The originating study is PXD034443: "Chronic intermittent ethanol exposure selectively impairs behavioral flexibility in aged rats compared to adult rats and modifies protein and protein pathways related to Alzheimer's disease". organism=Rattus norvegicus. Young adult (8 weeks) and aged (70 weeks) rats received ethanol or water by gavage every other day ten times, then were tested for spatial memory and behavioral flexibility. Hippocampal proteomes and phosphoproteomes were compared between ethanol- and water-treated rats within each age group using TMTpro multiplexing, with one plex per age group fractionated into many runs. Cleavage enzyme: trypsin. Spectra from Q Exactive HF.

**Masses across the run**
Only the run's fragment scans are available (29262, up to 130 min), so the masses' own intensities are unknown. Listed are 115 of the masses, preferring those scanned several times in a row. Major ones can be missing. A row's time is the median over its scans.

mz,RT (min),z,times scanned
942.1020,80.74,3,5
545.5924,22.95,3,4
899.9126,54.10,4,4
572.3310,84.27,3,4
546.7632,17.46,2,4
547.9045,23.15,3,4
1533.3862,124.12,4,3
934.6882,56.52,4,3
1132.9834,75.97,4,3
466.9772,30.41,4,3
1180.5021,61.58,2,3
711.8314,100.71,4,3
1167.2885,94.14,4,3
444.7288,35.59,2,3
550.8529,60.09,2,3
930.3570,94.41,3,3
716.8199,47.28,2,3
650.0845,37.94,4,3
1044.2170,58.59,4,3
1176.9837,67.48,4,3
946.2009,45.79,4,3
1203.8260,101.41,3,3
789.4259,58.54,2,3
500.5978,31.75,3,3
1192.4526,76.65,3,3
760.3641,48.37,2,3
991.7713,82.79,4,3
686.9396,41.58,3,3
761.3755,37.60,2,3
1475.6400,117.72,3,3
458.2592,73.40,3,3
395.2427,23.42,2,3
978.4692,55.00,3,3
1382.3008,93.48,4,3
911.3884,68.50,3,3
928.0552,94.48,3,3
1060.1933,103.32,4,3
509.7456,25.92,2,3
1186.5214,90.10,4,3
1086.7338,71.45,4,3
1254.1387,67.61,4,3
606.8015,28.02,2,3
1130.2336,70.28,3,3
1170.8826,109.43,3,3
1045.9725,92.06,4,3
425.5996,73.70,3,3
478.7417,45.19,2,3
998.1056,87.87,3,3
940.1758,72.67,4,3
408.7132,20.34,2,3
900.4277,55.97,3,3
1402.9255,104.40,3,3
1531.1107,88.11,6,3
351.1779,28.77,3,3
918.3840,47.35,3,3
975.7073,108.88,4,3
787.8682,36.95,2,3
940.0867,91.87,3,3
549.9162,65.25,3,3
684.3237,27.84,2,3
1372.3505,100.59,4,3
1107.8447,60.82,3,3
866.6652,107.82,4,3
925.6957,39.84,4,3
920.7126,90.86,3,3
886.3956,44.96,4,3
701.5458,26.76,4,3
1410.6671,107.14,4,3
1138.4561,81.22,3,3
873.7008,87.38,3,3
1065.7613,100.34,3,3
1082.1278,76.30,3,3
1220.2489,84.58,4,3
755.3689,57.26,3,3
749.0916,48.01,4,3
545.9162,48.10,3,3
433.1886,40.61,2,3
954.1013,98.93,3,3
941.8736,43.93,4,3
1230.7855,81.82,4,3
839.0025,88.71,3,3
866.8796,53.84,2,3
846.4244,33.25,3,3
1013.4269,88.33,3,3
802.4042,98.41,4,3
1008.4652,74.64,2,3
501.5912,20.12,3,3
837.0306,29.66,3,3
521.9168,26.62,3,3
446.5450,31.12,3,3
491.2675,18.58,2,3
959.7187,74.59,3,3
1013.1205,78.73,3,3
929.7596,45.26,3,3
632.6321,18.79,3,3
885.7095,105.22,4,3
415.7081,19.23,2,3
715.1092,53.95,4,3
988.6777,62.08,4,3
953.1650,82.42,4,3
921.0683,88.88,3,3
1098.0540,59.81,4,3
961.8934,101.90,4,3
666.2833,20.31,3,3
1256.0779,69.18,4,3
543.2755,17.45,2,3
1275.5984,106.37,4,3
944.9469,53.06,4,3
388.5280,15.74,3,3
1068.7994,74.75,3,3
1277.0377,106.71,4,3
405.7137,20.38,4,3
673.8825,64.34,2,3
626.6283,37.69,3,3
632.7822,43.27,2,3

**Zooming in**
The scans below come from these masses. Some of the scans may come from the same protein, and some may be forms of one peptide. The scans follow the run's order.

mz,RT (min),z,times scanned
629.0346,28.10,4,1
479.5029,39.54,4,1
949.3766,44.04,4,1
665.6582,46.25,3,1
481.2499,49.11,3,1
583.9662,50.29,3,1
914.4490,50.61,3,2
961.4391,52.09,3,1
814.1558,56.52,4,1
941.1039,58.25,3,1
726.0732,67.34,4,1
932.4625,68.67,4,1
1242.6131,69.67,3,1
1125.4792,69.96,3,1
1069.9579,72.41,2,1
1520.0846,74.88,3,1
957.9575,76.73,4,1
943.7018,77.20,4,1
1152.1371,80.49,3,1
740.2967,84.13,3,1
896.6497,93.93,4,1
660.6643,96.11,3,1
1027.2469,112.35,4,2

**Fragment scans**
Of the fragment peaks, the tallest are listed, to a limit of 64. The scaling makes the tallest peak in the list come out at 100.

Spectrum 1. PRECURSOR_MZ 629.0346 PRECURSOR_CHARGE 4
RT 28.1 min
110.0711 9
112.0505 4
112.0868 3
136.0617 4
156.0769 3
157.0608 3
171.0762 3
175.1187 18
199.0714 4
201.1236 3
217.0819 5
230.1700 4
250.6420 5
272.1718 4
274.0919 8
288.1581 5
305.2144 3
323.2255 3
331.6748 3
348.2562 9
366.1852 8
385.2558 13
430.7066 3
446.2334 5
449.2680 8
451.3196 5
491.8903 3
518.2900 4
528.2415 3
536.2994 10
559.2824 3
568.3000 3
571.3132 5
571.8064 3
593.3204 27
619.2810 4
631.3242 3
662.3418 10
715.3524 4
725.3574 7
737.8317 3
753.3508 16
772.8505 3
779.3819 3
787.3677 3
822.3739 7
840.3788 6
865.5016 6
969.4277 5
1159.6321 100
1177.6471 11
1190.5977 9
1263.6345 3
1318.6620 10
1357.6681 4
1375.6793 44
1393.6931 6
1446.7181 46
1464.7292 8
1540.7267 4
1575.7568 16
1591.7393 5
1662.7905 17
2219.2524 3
First choice: (tmtpro)-GSSGC(cam)SEAGGAGHEEGRAS(ph)PLR (99%)
From: (E3-independent) E2 ubiquitin-conjugating enzyme (Ube2o, A0A8I6A0W6)
Ions assigned: imm(H) 110.07, imm(R-NH3) 112.09, y1 175.12, internal SE-H2O 199.07, internal SE 217.08, whole tag 305.21, y3 385.26, b2 449.27, y14+++ 491.89, b3-H2O 518.29, b3 536.30, b4 593.32, y12-H3PO4++ 631.32, a5 725.36, b5 753.35, y15++ 772.85, b6-H2O 822.37, b6 840.38, b7 969.43, y11-H3PO4 1190.60, y13-H3PO4 1318.66, y14-H3PO4 1375.68, y15-H3PO4 1446.72, y16-H3PO4 1575.76, y17-H3PO4 1662.79

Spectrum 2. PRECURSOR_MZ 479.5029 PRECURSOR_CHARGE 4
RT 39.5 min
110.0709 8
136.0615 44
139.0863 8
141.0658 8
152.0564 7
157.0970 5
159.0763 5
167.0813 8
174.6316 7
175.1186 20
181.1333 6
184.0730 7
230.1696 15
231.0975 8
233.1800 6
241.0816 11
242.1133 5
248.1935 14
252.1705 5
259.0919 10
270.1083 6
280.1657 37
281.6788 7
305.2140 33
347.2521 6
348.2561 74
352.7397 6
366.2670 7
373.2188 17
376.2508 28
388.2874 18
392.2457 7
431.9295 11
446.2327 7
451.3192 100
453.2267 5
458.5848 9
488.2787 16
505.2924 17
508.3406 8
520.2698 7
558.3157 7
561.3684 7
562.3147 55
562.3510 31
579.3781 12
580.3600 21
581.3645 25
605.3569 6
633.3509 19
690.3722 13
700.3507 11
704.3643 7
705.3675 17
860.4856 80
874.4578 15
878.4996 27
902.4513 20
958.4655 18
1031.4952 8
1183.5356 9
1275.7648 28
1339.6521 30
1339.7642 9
First choice: (tmtpro)-AEGAGTEEEGTQK(tmtpro) (99%)
From: Brain acid soluble protein 1 (Basp1, Q05175)
Ions assigned: y2-NH3++ 281.68, whole tag 305.21, a1 348.26, b1 376.25, y1 451.32, b2 505.29, y2-H2O 561.37, b3 562.31, y2-NH3 562.35, y2 579.38, a4 605.36, b4 633.35, b5 690.37, b7-H2O 902.45, b8-H2O 1031.50

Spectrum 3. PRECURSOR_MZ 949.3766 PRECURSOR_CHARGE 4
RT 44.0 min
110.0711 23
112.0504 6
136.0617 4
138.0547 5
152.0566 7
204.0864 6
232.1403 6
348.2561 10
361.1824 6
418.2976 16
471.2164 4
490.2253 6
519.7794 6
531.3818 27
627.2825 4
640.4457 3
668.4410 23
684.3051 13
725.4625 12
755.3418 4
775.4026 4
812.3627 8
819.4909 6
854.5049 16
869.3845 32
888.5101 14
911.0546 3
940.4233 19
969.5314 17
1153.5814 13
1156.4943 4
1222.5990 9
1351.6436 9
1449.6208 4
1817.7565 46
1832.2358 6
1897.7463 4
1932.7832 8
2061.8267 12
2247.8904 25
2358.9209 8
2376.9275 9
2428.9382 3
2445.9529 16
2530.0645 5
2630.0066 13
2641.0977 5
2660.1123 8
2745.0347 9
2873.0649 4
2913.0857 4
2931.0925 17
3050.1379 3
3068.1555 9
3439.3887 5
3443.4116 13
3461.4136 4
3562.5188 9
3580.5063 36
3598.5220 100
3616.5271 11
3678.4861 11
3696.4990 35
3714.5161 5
First choice: (tmtpro)-LIHGEDS(ph)DS(ph)EGEEDGRGSSGC(cam)SEAGGAGHEEGR (99%)
From: (E3-independent) E2 ubiquitin-conjugating enzyme (Ube2o, A0A8I6A0W6)
Ions assigned: imm(H) 110.07, y2 232.14, y3 361.18, b1 418.30, y4 490.23, b7-H3PO4++ 519.78, b2 531.38, y5 627.28, a3 640.45, b3 668.44, y6 684.31, b4 725.46, y7 755.34, y8 812.36, b5 854.50, y9 869.38, y10 940.42, b6 969.53, b8-H3PO4 1153.58, y12 1156.49, b10-H3PO4 1449.62, y19 1817.76, p++ 1897.75, y20 1932.78, y21 2061.83, b17 2247.89, y24-H2O 2358.92, y24 2376.93, y25-H3PO4 2445.95

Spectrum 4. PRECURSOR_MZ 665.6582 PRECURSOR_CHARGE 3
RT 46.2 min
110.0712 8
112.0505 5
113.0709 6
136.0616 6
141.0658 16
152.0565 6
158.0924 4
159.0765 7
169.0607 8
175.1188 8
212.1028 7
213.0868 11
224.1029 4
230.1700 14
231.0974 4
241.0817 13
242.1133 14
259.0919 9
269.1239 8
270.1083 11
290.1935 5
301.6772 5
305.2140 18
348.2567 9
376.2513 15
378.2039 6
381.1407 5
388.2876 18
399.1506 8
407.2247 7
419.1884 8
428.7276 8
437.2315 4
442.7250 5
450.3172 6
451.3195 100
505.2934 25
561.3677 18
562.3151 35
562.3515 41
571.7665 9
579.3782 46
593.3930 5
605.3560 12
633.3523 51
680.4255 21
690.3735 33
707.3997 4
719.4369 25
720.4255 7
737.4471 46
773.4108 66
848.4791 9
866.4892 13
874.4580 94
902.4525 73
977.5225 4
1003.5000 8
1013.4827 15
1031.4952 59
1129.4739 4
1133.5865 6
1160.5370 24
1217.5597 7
Against scan 2, the neutral mass is about 79.97 Da heavier. The peaks in common include scan 2's b1, b2, b3, b4, b5, y1 and y2.
First choice: (tmtpro)-AEGAGT(ph)EEEGTQK(tmtpro) (99%)
From: Brain acid soluble protein 1 (Basp1, Q05175)
Ions assigned: internal GT-H2O 141.07, internal GT 159.08, internal EE-CO 231.10, internal EE-H2O 241.08, internal EE 259.09, y2++ 290.19, whole tag 305.21, a1 348.26, b1 376.25, y1 451.32, b2 505.29, y2-H2O 561.37, b3 562.32, y2-NH3 562.35, y2 579.38, a4 605.36, b4 633.35, y3 680.43, b5 690.37, y4-H2O 719.44, y4-NH3 720.43, y4 737.45, b6-H3PO4 773.41, y5-H2O 848.48, y5 866.49, b7-H3PO4 902.45, y6-H2O 977.52, b8-H3PO4 1031.50, b8 1129.47, b9-H3PO4 1160.54, b10-H3PO4 1217.56

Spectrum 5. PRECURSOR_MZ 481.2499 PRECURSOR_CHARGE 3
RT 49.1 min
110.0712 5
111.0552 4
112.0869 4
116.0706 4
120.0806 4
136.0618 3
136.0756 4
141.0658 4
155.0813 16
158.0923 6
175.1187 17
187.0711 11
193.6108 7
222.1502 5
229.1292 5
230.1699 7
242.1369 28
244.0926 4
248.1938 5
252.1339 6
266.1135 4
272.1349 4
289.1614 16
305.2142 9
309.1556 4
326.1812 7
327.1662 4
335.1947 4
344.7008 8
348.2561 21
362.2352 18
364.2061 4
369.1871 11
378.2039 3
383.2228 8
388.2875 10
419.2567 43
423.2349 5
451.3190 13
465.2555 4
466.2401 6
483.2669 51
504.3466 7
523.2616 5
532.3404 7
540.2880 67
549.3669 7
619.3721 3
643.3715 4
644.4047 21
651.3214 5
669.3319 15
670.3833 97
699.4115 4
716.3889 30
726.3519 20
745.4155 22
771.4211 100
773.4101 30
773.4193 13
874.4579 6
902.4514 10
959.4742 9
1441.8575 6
First choice: (tmtpro)-EAPNQDPGGPR (90%)
From: tRNA-dihydrouridine(20) synthase [NAD(P)+]-like (Dus2, A6IYV4)
Ions assigned: imm(R-NH3) 112.09, y1-NH3 158.09, y1 175.12, y4++ 193.61, y5++ 242.14, whole tag 305.21, internal PGGP 309.16, y4-NH3 369.19, y5-NH3 466.24, y5 483.27, b4 716.39, y7 726.35, b6 959.47

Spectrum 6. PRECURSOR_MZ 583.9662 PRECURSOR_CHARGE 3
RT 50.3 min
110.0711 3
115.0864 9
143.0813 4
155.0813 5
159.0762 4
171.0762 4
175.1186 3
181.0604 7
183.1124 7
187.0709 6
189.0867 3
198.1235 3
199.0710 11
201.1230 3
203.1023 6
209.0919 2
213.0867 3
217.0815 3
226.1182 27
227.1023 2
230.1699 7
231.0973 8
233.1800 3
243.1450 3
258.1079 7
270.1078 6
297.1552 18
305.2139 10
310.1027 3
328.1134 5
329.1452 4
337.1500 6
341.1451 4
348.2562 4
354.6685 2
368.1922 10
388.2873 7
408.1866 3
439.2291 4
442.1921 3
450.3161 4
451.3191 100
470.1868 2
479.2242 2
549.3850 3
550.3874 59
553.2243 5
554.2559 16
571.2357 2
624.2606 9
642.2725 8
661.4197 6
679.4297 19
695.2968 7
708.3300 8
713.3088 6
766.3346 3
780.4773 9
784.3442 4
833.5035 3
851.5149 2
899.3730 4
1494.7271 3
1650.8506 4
First choice: ESEPQAAADATEVK(tmtpro) (99%)
From: Brain acid soluble protein 1 (Basp1, Q05175)
Ions assigned: internal AA-CO 115.09, internal AA 143.08, internal AD-CO 159.08, internal AD 187.07, a2 189.09, internal PQ-CO 198.12, b2-H2O 199.07, internal TE-CO 203.10, internal EP-H2O 209.09, internal TE-H2O 213.09, b2 217.08, internal PQ 226.12, internal EP 227.10, internal TE 231.10, internal AAD 258.11, internal PQA 297.16, whole tag 305.21, b3-H2O 328.11, internal AAAD 329.15, internal PQAA 368.19, internal PQAAA 439.23, internal SEPQ 442.19, y1 451.32, y2 550.39, b5-H2O 553.22, internal PQAAAD 554.26, b5 571.24, b6-H2O 624.26, b6 642.27, y3-H2O 661.42, y3 679.43, b7-H2O 695.30, b7 713.31, b8-H2O 766.33, y4 780.48, b8 784.34, y5-H2O 833.50, y5 851.51, b9 899.37

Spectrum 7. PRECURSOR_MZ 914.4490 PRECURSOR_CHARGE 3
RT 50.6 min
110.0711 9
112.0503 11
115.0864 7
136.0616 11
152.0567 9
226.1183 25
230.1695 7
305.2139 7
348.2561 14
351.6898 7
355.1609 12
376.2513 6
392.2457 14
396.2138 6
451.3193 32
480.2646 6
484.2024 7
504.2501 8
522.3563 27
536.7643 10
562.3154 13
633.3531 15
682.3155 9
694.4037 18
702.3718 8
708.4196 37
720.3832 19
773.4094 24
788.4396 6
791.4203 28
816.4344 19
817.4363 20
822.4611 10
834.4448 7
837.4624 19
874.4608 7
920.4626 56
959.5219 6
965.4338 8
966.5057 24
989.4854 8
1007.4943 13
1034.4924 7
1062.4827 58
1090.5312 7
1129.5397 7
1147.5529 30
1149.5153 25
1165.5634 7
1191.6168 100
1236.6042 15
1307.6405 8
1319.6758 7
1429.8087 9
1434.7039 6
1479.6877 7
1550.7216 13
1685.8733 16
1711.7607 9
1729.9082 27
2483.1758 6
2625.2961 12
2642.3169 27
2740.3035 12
First choice: (tmtpro)-AGEASAESTGAADGAPQEEGEAK(tmtpro) (99%)
From: Brain acid soluble protein 1 (Basp1, Q05175)
Ions assigned: internal PQ 226.12, whole tag 305.21, a1 348.26, internal PQE 355.16, b1 376.25, y1 451.32, internal PQEE 484.20, y2 522.36, b3 562.32, b4 633.35, b5-H2O 702.37, y4 708.42, b5 720.38, b6-H2O 773.41, b6 791.42, y5 837.46, b7 920.46, y6 966.51, b8-H2O 989.49, b8 1007.49, b10-H2O 1147.55, b10 1165.56, y8 1191.62, b11 1236.60, b12 1307.64, y10 1319.68, y11 1434.70, b14 1479.69, b15 1550.72

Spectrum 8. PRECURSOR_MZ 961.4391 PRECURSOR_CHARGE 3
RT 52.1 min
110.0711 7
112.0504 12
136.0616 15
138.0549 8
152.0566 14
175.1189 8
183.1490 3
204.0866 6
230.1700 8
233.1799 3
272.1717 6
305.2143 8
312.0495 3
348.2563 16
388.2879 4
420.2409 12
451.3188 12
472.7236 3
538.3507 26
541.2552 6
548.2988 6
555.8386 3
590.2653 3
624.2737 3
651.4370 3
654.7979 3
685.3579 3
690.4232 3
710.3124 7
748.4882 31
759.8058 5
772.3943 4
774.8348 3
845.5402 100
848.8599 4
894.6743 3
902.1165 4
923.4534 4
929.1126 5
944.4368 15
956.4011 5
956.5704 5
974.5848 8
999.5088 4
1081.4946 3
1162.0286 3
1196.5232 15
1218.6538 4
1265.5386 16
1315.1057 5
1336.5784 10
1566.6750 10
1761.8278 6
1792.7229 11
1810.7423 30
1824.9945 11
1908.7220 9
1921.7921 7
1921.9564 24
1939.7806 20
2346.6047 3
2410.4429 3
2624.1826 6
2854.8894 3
First choice: (tmtpro)-DGAHSGDHN(deam)S(ph)ATEEDEPPISK(tmtpro) (90%)
From: TBC1 domain family member 9B (Tbc1d9b, F1LRL4)
Ions assigned: imm(H) 110.07, whole tag 305.21, b1 420.24, y1 451.32, b7++ 472.72, y2 538.35, b8++ 541.26, b3 548.30, y3 651.44, b4 685.36, y4 748.49, b5 772.39, y5 845.54, b7 944.44, y6-H2O 956.57, y6 974.58, b8 1081.49, b9 1196.52, y8 1218.65, b10-H3PO4 1265.54, b11-H3PO4 1336.58, b13-H3PO4 1566.68, b15-H3PO4 1810.74, b15 1908.72, b16-H3PO4 1939.78

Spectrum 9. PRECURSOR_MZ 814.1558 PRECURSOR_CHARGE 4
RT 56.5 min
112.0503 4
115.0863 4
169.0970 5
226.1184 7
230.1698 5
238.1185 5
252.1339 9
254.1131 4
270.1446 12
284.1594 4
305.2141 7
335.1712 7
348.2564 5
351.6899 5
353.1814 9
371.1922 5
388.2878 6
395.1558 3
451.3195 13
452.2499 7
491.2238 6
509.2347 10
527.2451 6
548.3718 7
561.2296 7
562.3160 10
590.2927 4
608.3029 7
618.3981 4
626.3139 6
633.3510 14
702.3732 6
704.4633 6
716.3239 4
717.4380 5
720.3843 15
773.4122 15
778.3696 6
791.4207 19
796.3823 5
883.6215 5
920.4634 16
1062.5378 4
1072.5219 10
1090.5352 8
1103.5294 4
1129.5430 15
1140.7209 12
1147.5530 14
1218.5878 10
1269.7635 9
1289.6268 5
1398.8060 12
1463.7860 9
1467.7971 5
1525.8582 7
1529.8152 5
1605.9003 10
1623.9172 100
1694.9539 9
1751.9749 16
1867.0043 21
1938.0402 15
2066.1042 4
Against scan 7, this peptide measures about 512.27 Da heavier. The peaks in common include scan 7's b3, b4, b5, b6, b7 and y1.
First choice: (tmtpro)-AGEASAES(ph)TGAADGAPQEEGEAK(tmtpro)K(tmtpro) (60%) / (tmtpro)-AGEASAEST(ph)GAADGAPQEEGEAK(tmtpro)K(tmtpro) (40%)
From: Brain acid soluble protein 1 (Basp1, Q05175)
Ions assigned (first sequence): internal AP 169.10, internal PQ 226.12, whole tag 305.21, a1 348.26, y1 451.32, b3 562.32, b4 633.35, b5-H2O 702.37, b5 720.38, b6-H2O 773.41, b6 791.42, y2 883.62, b7 920.46, b9-H3PO4 1090.54, y5 1140.72, b10-H3PO4 1147.55, b11-H3PO4 1218.59, y6 1269.76, b12-H3PO4 1289.63, y7 1398.81, y9-H2O 1605.90, y9 1623.92, y10 1694.95, y11 1751.97, y12 1867.00, y13 1938.04, y15 2066.10

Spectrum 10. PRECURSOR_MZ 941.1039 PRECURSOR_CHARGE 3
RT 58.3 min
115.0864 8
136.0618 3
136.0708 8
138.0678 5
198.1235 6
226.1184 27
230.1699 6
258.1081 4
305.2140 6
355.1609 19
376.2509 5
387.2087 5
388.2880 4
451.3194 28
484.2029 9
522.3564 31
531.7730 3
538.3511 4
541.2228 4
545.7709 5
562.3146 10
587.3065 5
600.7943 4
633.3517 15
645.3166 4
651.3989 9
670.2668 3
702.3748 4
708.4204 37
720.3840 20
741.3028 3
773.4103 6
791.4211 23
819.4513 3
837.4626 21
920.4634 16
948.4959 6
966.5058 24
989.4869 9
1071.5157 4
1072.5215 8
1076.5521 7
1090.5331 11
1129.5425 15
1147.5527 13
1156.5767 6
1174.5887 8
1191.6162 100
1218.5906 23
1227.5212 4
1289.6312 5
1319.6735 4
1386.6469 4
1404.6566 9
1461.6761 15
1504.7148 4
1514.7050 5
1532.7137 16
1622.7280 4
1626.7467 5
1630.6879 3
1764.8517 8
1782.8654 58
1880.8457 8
Against scan 7, the neutral mass is about 79.96 Da heavier. Shared peaks include that scan's b7, y1, y2, y4, y5, y6, y8 and y10. Moved by the same mass: scan 7's b15 to 1630.69.
First choice: (tmtpro)-AGEASAES(ph)TGAADGAPQEEGEAK(tmtpro) (95%) / (tmtpro)-AGEASAEST(ph)GAADGAPQEEGEAK(tmtpro) (5%)
From: Brain acid soluble protein 1 (Basp1, Q05175)
Ions assigned (first sequence): internal PQ-CO 198.12, internal PQ 226.12, internal QE 258.11, whole tag 305.21, internal PQE 355.16, b1 376.25, y1 451.32, internal PQEE 484.20, y2 522.36, internal PQEEG 541.22, b3 562.31, y8-H2O++ 587.31, b4 633.35, y3 651.40, internal PQEEGE 670.27, b5-H2O 702.37, y4 708.42, b5 720.38, b6-H2O 773.41, b6 791.42, y5-H2O 819.45, y5 837.46, b7 920.46, y6-H2O 948.50, y6 966.51, b8-H3PO4 989.49, y7-H2O 1076.55, b9-H3PO4 1090.53, b10-H3PO4 1147.55, y8-NH3 1174.59, y8 1191.62, b11-H3PO4 1218.59, b10-H2O 1227.52, b12-H3PO4 1289.63, y10 1319.67, b13-H3PO4 1404.66, b14-H3PO4 1461.68, b15-H3PO4 1532.71, b15 1630.69

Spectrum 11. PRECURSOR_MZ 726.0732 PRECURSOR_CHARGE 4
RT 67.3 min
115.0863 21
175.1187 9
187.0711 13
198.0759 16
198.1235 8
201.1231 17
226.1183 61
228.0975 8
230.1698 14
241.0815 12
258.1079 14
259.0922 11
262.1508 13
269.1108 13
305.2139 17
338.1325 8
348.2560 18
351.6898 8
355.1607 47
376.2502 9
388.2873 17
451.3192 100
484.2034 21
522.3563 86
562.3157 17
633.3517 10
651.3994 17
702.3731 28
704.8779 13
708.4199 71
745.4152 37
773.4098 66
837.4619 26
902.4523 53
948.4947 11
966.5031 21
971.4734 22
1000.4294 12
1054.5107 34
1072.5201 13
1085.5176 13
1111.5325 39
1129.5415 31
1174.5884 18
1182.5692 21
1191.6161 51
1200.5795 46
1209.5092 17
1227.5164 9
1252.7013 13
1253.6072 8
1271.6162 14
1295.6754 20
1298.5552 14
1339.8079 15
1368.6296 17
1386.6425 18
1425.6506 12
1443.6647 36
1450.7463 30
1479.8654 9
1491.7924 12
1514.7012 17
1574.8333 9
Compared with scan 10, the neutral mass is about 79.97 Da heavier. Shared peaks include that scan's b4, y1, y2, y3, y4, y5, y6 and y8. Shifted by that mass: that scan's b7 to 1000.43.
First choice: (tmtpro)-AGEAS(ph)AES(ph)TGAADGAPQEEGEAK(tmtpro) (50%) / (tmtpro)-AGEAS(ph)AEST(ph)GAADGAPQEEGEAK(tmtpro) (45%)
From: Brain acid soluble protein 1 (Basp1, Q05175)
Ions assigned (first sequence): internal GE 187.07, internal PQ-CO 198.12, internal PQ 226.12, internal EE-H2O 241.08, internal QE 258.11, internal EE 259.09, whole tag 305.21, a1 348.26, internal PQE 355.16, b1 376.25, y1 451.32, internal PQEE 484.20, y2 522.36, b3 562.32, b4 633.35, y3 651.40, b5-H3PO4 702.37, y4 708.42, b6-H3PO4 773.41, y5 837.46, b7-H3PO4 902.45, y6-H2O 948.49, y6 966.50, b7 1000.43, y8-NH3 1174.59, y8 1191.62, b10-H3PO4 1227.52, b11-H3PO4 1298.56

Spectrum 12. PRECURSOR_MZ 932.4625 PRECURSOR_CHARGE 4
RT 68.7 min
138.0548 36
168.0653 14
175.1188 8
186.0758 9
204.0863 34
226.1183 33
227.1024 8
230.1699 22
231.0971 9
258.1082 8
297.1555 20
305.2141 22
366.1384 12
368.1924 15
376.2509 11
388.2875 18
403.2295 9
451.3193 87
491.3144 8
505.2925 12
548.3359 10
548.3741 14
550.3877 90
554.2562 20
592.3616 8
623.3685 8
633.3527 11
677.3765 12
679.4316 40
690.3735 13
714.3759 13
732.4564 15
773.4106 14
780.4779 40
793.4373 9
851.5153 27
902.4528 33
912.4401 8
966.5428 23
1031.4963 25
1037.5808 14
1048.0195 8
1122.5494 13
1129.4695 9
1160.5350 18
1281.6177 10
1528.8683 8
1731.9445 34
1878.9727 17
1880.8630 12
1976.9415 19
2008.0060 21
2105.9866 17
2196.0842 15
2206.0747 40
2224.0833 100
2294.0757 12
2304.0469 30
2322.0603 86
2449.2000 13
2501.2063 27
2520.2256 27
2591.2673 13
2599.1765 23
First choice: (tmtpro)-AEGAGT(ph)EEEGTQK(tmtpro)ESEPQAAADATEVK(tmtpro) isolated at M+1 (99%)
From: Brain acid soluble protein 1 (Basp1, Q05175)
Ions assigned: internal PQ 226.12, internal EP 227.10, internal TE 231.10, internal EGA 258.11, internal PQA 297.16, whole tag 305.21, internal PQAA 368.19, b1 376.25, y1 451.32, b2 505.29, y2 550.39, internal PQAAAD 554.26, b4 633.35, y3 679.43, b5 690.37, b6-H3PO4 773.41, y4 780.48, y5 851.52, b7-H3PO4 902.45, y6 966.54, b8-H3PO4 1031.50, y7 1037.58, b15-H3PO4++ 1048.02, b8 1129.47, b9-H3PO4 1160.54, b13-H3PO4 1878.97, b13 1976.94, b14-H3PO4 2008.01, b14 2105.99, b16-H3PO4 2224.08, a16 2294.08, b16-H2O 2304.05, b16 2322.06, b18-H3PO4 2449.20, b19-H3PO4 2520.23, b20-H3PO4 2591.27

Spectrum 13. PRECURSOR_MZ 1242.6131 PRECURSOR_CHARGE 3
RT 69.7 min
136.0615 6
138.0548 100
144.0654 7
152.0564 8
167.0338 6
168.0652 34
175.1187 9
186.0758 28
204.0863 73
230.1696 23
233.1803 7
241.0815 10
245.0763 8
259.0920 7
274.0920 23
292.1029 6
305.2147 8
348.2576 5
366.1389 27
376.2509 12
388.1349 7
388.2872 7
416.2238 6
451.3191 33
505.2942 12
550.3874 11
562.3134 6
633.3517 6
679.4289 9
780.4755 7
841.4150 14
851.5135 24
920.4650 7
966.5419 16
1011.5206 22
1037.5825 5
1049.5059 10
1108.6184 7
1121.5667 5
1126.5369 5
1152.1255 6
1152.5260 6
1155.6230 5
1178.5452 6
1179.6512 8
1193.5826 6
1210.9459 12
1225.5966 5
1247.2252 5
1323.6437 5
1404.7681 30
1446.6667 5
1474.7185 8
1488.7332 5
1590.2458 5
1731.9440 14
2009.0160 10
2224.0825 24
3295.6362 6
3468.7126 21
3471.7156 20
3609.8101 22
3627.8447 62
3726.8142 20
Compared with scan 4, the neutral mass is about 1730.86 Da heavier. Shared peaks include that scan's b1, b2, b3, b4 and y1. Shifted by that mass, divided by the ion's charge: that scan's y2++ to 1155.62 (y16++ here).
First choice: (tmtpro)-AEGAGTEEEGT(ph)QK(tmtpro)ESEPQAAADATEVK(tmtpro) (85%) / (tmtpro)-AEGAGTEEEGTQK(tmtpro)ES(ph)EPQAAADATEVK(tmtpro) (10%)
From: Brain acid soluble protein 1 (Basp1, Q05175)
Ions assigned (first sequence): whole tag 305.21, a1 348.26, b1 376.25, internal EEE 388.13, y1 451.32, b2 505.29, y2 550.39, b3 562.31, b4 633.35, y3 679.43, y4 780.48, y5 851.51, b7 920.47, y6 966.54, y7 1037.58, b8 1049.51, y8 1108.62, b16-H2O++ 1152.53, y16++ 1155.62, b9 1178.55, y9 1179.65, y11 1404.77, b12-H3PO4 1446.67, b16-H3PO4 2224.08

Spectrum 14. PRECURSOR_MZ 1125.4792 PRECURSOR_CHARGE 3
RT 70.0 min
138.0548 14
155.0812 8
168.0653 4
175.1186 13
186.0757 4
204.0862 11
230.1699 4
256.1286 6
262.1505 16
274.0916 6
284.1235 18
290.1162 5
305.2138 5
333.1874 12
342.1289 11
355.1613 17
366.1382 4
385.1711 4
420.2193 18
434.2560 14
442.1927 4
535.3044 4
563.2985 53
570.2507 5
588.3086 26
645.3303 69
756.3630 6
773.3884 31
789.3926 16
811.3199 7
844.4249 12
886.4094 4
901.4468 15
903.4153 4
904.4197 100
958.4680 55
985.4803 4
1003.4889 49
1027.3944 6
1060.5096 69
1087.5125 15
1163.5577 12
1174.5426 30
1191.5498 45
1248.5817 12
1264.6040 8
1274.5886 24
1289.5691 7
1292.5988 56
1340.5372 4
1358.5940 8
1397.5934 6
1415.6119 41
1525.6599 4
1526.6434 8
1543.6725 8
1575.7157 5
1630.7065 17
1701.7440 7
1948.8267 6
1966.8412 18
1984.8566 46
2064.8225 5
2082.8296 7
First choice: (tmtpro)-EEPEDVGMTPGEASQGS(ph)DSEGGAQGPASASR (98%)
From: (E3-independent) E2 ubiquitin-conjugating enzyme (Ube2o, A0A8I6A0W6)
Ions assigned: internal PG 155.08, y1 175.12, internal TPG 256.13, y2 262.15, internal PGE 284.12, internal GMT 290.12, whole tag 305.21, y3 333.19, internal PED 342.13, internal PGEA 355.16, internal TPGE 385.17, y4 420.22, b1 434.26, internal PGEAS 442.19, a2 535.30, b2 563.30, internal PGEASQ 570.25, y6 588.31, y7 645.33, y8-NH3 756.36, y8 773.39, b4 789.39, y9 844.42, b5-H2O 886.41, y10 901.45, b5 904.42, y11 958.47, b6-H2O 985.48, b6 1003.49, b7 1060.51, y12 1087.51, a8 1163.56, y13 1174.54, b8 1191.55, a9 1264.60, b9-H2O 1274.59, y14 1289.57, b9 1292.60, y15-H3PO4 1358.59, y16-H3PO4 1415.61, y17-H3PO4 1543.67, b12 1575.72, y18-H3PO4 1630.71, y19-H3PO4 1701.74, y22-H3PO4 1984.86, y22-H2O 2064.82, y22 2082.83

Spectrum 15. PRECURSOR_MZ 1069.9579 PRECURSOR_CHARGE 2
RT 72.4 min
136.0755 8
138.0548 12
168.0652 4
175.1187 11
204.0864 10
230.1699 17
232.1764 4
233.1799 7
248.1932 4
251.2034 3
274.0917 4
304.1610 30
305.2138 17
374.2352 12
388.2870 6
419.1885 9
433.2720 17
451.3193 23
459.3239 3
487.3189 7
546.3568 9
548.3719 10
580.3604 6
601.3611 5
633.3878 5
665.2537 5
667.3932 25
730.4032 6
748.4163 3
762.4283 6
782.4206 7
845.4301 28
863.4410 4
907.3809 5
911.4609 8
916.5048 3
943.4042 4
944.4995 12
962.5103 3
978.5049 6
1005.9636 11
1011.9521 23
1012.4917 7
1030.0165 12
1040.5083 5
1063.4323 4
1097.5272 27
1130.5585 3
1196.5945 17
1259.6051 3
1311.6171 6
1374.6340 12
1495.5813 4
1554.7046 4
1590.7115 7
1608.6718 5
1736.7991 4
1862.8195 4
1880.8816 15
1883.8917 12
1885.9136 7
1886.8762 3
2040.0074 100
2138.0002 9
First choice: (tmtpro)-QLSESESS(ph)LEMDDER (50%) / (tmtpro)-QLSESES(ph)SLEMDDER (50%)
From: Coiled-coil domain containing 6 (Ccdc6, D4AEK9)
Ions assigned (first sequence): y1 175.12, y2 304.16, whole tag 305.21, y3 419.19, b1 433.27, b2 546.36, b3 633.39, y5 665.25, b4 762.43, y7 907.38, b6 978.50, y9-H3PO4 1063.43, y13-H3PO4 1495.58, y14-H3PO4 1608.67

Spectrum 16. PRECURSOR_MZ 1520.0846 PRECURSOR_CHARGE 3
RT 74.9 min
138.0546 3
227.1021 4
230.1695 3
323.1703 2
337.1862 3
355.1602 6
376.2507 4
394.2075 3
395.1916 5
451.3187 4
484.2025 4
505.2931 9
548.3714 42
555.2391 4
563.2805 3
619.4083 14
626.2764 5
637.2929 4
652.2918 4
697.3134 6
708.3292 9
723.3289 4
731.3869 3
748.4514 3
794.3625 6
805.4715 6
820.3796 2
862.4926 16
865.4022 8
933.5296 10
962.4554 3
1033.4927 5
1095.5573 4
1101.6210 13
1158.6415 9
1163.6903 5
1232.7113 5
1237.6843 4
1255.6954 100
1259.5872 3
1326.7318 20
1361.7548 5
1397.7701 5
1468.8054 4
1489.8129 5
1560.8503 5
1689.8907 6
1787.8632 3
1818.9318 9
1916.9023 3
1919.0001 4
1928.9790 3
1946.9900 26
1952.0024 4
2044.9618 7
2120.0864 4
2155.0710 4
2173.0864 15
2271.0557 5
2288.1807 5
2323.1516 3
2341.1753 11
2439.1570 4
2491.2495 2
First choice: (tmtpro)-AEPEK(tmtpro)S(ph)EGAAEEQPEPAPAPEQEAAAPGPAAGGEAPK(tmtpro) (99%)
From: Brain acid soluble protein 1 (Basp1, Q05175)
Ions assigned: internal EP 227.10, internal APGP 323.17, internal PAPA 337.19, internal EQP 355.16, b1 376.25, internal PGPAA 394.21, internal PEPA 395.19, y1 451.32, internal EEQP 484.20, b2 505.29, y2 548.37, internal PEQEA 555.24, internal PEPAPA 563.28, y3 619.41, internal PEQEAA 626.28, internal PAPEQE 652.29, b4 731.39, y4 748.45, y5 805.47, y6 862.49, y7 933.53, y9 1101.62, y10 1158.64, b5 1163.69, b6-H3PO4 1232.71, y11-H2O 1237.68, y11 1255.70, y12 1326.73, b7-H3PO4 1361.75, y13 1397.77, y14 1468.81, b9-H3PO4 1489.81, b10-H3PO4 1560.85, b11-H3PO4 1689.89, b11 1787.86, b12-H3PO4 1818.93, b12 1916.90, b13-H3PO4 1946.99, y18 1952.00, b13 2044.96, y20 2120.09, b15-H3PO4 2173.09, b15 2271.06, y22 2288.18, b17-H3PO4 2341.18, b17 2439.16

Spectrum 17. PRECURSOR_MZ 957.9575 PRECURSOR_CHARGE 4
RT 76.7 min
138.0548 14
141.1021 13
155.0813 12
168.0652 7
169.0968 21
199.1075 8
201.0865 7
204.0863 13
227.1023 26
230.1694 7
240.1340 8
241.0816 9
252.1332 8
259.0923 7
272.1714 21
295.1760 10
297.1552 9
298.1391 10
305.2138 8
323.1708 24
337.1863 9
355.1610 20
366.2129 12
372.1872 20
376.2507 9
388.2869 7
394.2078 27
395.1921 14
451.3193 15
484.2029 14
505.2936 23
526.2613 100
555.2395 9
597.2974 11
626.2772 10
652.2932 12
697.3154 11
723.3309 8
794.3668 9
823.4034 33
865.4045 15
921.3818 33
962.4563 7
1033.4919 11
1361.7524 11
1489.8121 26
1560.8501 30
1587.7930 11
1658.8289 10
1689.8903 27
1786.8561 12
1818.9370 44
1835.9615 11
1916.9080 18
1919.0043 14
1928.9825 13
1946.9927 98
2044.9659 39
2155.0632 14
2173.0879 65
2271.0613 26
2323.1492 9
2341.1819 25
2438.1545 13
Against scan 16, the neutral mass is about 729.43 Da lighter. Recurring here: that scan's b1, b2, b12, b13 and b15. Moved by the same mass: that scan's y9 to 372.19 (y5 here), y11 to 526.26 (y7 here), y12 to 597.30 (y8 here).
First choice: (tmtpro)-AEPEK(tmtpro)S(ph)EGAAEEQPEPAPAPEQEAAAPGPAAGG (90%)
From: Brain acid soluble protein 1 (Basp1, Q05175)
Ions assigned: internal PA-CO 141.10, internal PG 155.08, internal PA 169.10, internal EP-CO 199.11, internal AE 201.09, internal EP 227.10, internal APA 240.13, internal EE-H2O 241.08, internal PGP 252.13, internal EE 259.09, internal AAPG 297.16, internal EPA 298.14, whole tag 305.21, internal APGP 323.17, internal PAPA 337.19, internal EQP 355.16, y5 372.19, b1 376.25, internal PGPAA 394.21, internal PEPA 395.19, internal EEQP 484.20, b2 505.29, y7 526.26, internal PEQEA 555.24, y8 597.30, internal PEQEAA 626.28, internal PAPEQE 652.29, b7-H3PO4 1361.75, b9-H3PO4 1489.81, b10-H3PO4 1560.85, b9 1587.79, b10 1658.83, b11-H3PO4 1689.89, b12-H3PO4 1818.94, b12 1916.91, b13-H3PO4 1946.99, b13 2044.97, b15-H3PO4 2173.09, b15 2271.06, b17-H3PO4 2341.18

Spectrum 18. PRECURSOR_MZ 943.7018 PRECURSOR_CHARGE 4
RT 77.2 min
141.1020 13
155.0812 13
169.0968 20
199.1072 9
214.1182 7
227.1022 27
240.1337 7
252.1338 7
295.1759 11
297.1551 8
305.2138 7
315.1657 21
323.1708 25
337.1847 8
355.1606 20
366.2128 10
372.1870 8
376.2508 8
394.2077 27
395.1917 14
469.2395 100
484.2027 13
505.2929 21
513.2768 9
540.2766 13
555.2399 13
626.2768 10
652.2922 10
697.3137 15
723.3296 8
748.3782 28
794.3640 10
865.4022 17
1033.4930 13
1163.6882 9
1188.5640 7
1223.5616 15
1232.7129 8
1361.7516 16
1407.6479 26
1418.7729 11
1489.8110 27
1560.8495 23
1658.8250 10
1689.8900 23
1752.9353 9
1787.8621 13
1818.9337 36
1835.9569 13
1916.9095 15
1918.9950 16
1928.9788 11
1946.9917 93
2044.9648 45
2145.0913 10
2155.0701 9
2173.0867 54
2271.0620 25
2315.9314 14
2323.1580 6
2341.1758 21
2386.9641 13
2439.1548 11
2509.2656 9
Compared with scan 17, the neutral mass is about 57.02 Da lighter. The peaks in common include that scan's b1, b2, b10, b12, b13 and b15. Shifted by that mass: that scan's y5 to 315.17 (y4 here), y7 to 469.24 (y6 here), y8 to 540.28 (y7 here).
First choice: (tmtpro)-AEPEK(tmtpro)S(ph)EGAAEEQPEPAPAPEQEAAAPGPAAG (99%)
From: Brain acid soluble protein 1 (Basp1, Q05175)
Ions assigned: internal PA-CO 141.10, internal PG 155.08, internal PA 169.10, internal EP-CO 199.11, internal AAA 214.12, internal EP 227.10, internal APA 240.13, internal PGP 252.13, y4-H2O 297.16, whole tag 305.21, y4 315.17, internal APGP 323.17, internal PAPA 337.18, internal EQP 355.16, y5 372.19, b1 376.25, internal PGPAA 394.21, internal PEPA 395.19, y6 469.24, internal EEQP 484.20, b2 505.29, y7 540.28, internal PEQEA 555.24, internal PEQEAA 626.28, internal PAPEQE 652.29, b5 1163.69, b6-H3PO4 1232.71, b7-H3PO4 1361.75, b8-H3PO4 1418.77, b9-H3PO4 1489.81, b10-H3PO4 1560.85, b10 1658.83, b11-H3PO4 1689.89, b11 1787.86, b12-H3PO4 1818.93, b12 1916.91, b13-H3PO4 1946.99, b13 2044.96, b15-H3PO4 2173.09, b15 2271.06, b17-H3PO4 2341.18, b17 2439.15, b19-H3PO4 2509.27

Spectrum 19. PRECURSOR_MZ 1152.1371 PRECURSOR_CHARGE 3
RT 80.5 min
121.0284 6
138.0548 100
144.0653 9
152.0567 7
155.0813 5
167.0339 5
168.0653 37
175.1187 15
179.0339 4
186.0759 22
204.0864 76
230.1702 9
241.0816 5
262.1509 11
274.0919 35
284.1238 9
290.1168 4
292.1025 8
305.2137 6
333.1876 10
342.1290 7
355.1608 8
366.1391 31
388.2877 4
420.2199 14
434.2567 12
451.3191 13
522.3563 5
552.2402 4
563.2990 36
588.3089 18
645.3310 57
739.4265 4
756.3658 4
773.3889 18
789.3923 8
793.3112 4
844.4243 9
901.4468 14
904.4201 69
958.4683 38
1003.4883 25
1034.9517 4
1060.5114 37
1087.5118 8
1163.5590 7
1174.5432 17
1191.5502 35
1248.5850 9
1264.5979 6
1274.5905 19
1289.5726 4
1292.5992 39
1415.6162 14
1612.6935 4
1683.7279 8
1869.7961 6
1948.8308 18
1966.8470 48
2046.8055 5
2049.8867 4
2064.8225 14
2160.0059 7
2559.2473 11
Relative to scan 14, this peptide measures about 79.97 Da heavier. Shared peaks include scan 14's y7, y8, y9, y10, y11, y12, y13 and y14.
First choice: (tmtpro)-EEPEDVGMTPGEAS(ph)QGS(ph)DSEGGAQGPASASR (95%)
From: (E3-independent) E2 ubiquitin-conjugating enzyme (Ube2o, A0A8I6A0W6)
Ions assigned: internal PG 155.08, y1 175.12, y2 262.15, internal PGE 284.12, internal GMT 290.12, whole tag 305.21, y3 333.19, internal PED 342.13, internal PGEA 355.16, y4 420.22, b1 434.26, b2 563.30, y6 588.31, y7 645.33, y8-NH3 756.37, y8 773.39, b4 789.39, y9 844.42, y10 901.45, b5 904.42, y11 958.47, b6 1003.49, b7 1060.51, y12 1087.51, a8 1163.56, y13 1174.54, b8 1191.55, a9 1264.60, b9-H2O 1274.59, y14 1289.57, b9 1292.60, y16-H3PO4 1415.62, y22-H3PO4 2064.82

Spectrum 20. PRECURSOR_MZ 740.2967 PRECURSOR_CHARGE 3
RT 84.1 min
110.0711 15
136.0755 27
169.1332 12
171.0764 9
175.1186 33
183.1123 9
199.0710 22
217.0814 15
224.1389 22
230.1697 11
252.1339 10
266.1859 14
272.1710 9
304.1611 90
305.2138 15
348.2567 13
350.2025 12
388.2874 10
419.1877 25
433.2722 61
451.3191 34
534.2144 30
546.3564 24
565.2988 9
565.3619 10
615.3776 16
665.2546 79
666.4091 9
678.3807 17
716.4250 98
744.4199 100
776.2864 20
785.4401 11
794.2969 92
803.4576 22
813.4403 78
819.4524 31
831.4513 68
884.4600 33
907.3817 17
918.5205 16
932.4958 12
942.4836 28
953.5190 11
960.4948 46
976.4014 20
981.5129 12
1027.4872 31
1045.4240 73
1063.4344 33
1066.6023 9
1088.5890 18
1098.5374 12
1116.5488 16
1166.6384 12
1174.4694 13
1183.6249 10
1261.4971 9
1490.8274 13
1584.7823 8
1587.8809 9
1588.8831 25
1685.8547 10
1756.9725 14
First choice: (tmtpro)-QLS(ph)ESESS(ph)LEMDDER (85%) / (tmtpro)-QLSES(ph)ESS(ph)LEMDDER (5%) / (tmtpro)-QLS(ph)ESES(ph)SLEMDDER (5%)
From: Coiled-coil domain containing 6 (Ccdc6, D4AEK9)
Ions assigned (first sequence): y1 175.12, internal ES-H2O 199.07, internal ES 217.08, y2 304.16, whole tag 305.21, y3 419.19, b1 433.27, y4 534.21, b2 546.36, b3-H3PO4 615.38, y5 665.25, b4-H3PO4 744.42, y6-H2O 776.29, y6 794.30, b5-H3PO4 831.45, y7 907.38, b6-H3PO4 960.49, y8-H3PO4 976.40, y9-H3PO4 1063.43

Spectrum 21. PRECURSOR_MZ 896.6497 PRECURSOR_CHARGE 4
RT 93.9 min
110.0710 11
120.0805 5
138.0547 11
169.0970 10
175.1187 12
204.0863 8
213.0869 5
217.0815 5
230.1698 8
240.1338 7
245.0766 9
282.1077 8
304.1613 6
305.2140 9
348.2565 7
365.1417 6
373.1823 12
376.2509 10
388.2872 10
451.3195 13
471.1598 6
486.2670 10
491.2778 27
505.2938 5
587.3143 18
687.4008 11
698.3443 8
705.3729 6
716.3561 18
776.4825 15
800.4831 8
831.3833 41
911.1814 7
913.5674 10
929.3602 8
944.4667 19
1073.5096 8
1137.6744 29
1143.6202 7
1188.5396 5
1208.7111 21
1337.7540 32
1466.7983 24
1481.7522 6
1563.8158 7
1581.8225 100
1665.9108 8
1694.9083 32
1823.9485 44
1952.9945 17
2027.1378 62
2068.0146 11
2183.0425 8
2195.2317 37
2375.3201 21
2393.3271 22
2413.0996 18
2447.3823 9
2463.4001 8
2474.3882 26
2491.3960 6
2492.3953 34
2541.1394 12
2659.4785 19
First choice: (tmtpro)-AEAEK(tmtpro)AEEDLEEDDDDELDETLS(ph)ER (99%)
From: Mitochondrial import receptor subunit TOM22 homolog (Tomm22, Q75Q41)
Ions assigned: y1 175.12, internal ED-CO 217.08, internal ED 245.08, y2 304.16, whole tag 305.21, a1 348.26, y3-H3PO4 373.18, b1 376.25, y3 471.16, y4-H3PO4 486.27, b2 505.29, y5-H3PO4 587.31, b4 705.37, y6-H3PO4 716.36, y7-H3PO4 831.38, y7 929.36, y8-H3PO4 944.47, y9-H3PO4 1073.51, b5 1137.67, y10-H3PO4 1188.54, b6 1208.71, b7 1337.75, b8 1466.80, b9-H2O 1563.82, b9 1581.82, b10 1694.91, b11 1823.95, b12 1952.99, b13 2068.01, b14 2183.04, b16 2413.10

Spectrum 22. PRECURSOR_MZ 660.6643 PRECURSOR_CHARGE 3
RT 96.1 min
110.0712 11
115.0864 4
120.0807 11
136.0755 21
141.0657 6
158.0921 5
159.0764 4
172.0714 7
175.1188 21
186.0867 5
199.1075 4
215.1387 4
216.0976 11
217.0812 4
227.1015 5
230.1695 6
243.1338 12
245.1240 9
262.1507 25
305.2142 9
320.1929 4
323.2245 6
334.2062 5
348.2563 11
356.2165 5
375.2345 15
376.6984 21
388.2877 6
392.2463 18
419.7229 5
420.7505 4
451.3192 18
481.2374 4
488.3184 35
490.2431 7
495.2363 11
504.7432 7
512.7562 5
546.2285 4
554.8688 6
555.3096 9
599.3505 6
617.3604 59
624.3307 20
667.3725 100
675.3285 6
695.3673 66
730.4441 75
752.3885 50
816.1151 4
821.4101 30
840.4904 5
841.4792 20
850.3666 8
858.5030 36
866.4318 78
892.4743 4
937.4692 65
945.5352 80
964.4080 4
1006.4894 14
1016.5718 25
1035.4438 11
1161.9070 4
First choice: (tmtpro)-SYS(ph)AGNASQLELLSR (99%)
From: KN motif and ankyrin repeat domains 1 (Kank1, A0A8I6GML0)
Ions assigned: imm(Y) 136.08, internal AS-H2O 141.07, y1-NH3 158.09, internal AS 159.08, internal GN 172.07, y1 175.12, internal NA 186.09, internal LE-CO 215.14, internal SQ 216.10, internal LE 243.13, y2-NH3 245.12, y2 262.15, whole tag 305.21, internal LEL 356.22, y3 375.23, b1 392.25, y7-H2O++ 420.75, y4 488.32, b2 555.31, y5-H2O 599.35, y5 617.36, b3-H3PO4 624.33, b4-H3PO4 695.37, y6 730.44, b5-H3PO4 752.39, y7-H2O 840.49, y7-NH3 841.48, b5 850.37, y7 858.50, b6-H3PO4 866.43, b7-H3PO4 937.47, y8 945.54, b6 964.41, y9 1016.57, b7 1035.44

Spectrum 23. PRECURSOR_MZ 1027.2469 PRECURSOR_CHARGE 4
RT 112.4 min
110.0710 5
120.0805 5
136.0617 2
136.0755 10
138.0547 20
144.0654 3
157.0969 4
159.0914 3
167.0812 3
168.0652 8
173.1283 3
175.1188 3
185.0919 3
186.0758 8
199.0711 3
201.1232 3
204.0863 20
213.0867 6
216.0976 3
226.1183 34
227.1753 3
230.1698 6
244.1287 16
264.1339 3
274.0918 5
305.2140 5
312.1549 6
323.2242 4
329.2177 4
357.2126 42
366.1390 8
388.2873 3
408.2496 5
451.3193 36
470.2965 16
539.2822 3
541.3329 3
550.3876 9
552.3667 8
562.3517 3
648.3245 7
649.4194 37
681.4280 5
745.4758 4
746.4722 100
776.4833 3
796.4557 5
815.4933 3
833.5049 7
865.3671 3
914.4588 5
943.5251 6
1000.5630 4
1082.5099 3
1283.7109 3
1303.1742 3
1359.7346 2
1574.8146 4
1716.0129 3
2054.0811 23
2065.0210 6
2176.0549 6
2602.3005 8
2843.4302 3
First choice: unknown

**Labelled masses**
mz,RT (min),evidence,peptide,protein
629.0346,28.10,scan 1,(tmtpro)-GSSGC(cam)SEAGGAGHEEGRAS(ph)PLR,Ube2o
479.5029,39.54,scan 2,(tmtpro)-AEGAGTEEEGTQK(tmtpro),Basp1
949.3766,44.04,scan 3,(tmtpro)-LIHGEDS(ph)DS(ph)EGEEDGRGSSGC(cam)SEAGGAGHEEGR,Ube2o
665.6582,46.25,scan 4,(tmtpro)-AEGAGT(ph)EEEGTQK(tmtpro),Basp1
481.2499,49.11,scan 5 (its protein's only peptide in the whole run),(tmtpro)-EAPNQDPGGPR,Dus2 (rests on one peptide)
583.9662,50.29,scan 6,ESEPQAAADATEVK(tmtpro),Basp1
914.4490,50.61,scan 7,(tmtpro)-AGEASAESTGAADGAPQEEGEAK(tmtpro),Basp1
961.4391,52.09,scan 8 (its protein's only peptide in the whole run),(tmtpro)-DGAHSGDHN(deam)S(ph)ATEEDEPPISK(tmtpro),Tbc1d9b (rests on one peptide)
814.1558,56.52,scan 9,(tmtpro)-AGEASAES(ph)TGAADGAPQEEGEAK(tmtpro)K(tmtpro) (site uncertain),Basp1
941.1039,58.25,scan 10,(tmtpro)-AGEASAES(ph)TGAADGAPQEEGEAK(tmtpro) (site uncertain),Basp1
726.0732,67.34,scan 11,(tmtpro)-AGEAS(ph)AES(ph)TGAADGAPQEEGEAK(tmtpro) (site uncertain),Basp1
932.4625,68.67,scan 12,(tmtpro)-AEGAGT(ph)EEEGTQK(tmtpro)ESEPQAAADATEVK(tmtpro) isolated at M+1,Basp1
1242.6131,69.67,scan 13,(tmtpro)-AEGAGTEEEGT(ph)QK(tmtpro)ESEPQAAADATEVK(tmtpro) (site uncertain),Basp1
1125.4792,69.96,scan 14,(tmtpro)-EEPEDVGMTPGEASQGS(ph)DSEGGAQGPASASR,Ube2o
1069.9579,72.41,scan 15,(tmtpro)-QLSESESS(ph)LEMDDER (site uncertain),Ccdc6
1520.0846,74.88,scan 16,(tmtpro)-AEPEK(tmtpro)S(ph)EGAAEEQPEPAPAPEQEAAAPGPAAGGEAPK(tmtpro),Basp1
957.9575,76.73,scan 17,(tmtpro)-AEPEK(tmtpro)S(ph)EGAAEEQPEPAPAPEQEAAAPGPAAGG,Basp1
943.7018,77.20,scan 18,(tmtpro)-AEPEK(tmtpro)S(ph)EGAAEEQPEPAPAPEQEAAAPGPAAG,Basp1
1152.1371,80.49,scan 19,(tmtpro)-EEPEDVGMTPGEAS(ph)QGS(ph)DSEGGAQGPASASR,Ube2o
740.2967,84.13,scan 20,(tmtpro)-QLS(ph)ESESS(ph)LEMDDER (site uncertain),Ccdc6
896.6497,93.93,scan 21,(tmtpro)-AEAEK(tmtpro)AEEDLEEDDDDELDETLS(ph)ER,Tomm22
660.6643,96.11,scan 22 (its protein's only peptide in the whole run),(tmtpro)-SYS(ph)AGNASQLELLSR,Kank1 (rests on one peptide)
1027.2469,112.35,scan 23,unknown,-

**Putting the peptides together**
- Scans 1, 3, 14 and 19: 3 peptides of (E3-independent) E2 ubiquitin-conjugating enzyme (Ube2o, A0A8I6A0W6). These scans cover residues 79-116 and 1183-1213 of its 1291 residues.
- Scans 2, 4, 6, 7, 9, 10, 11, 12, 13, 16, 17 and 18: 8 peptides of Brain acid soluble protein 1 (Basp1, Q05175). These scans cover residues 26-52 and 86-146 of its 220 residues.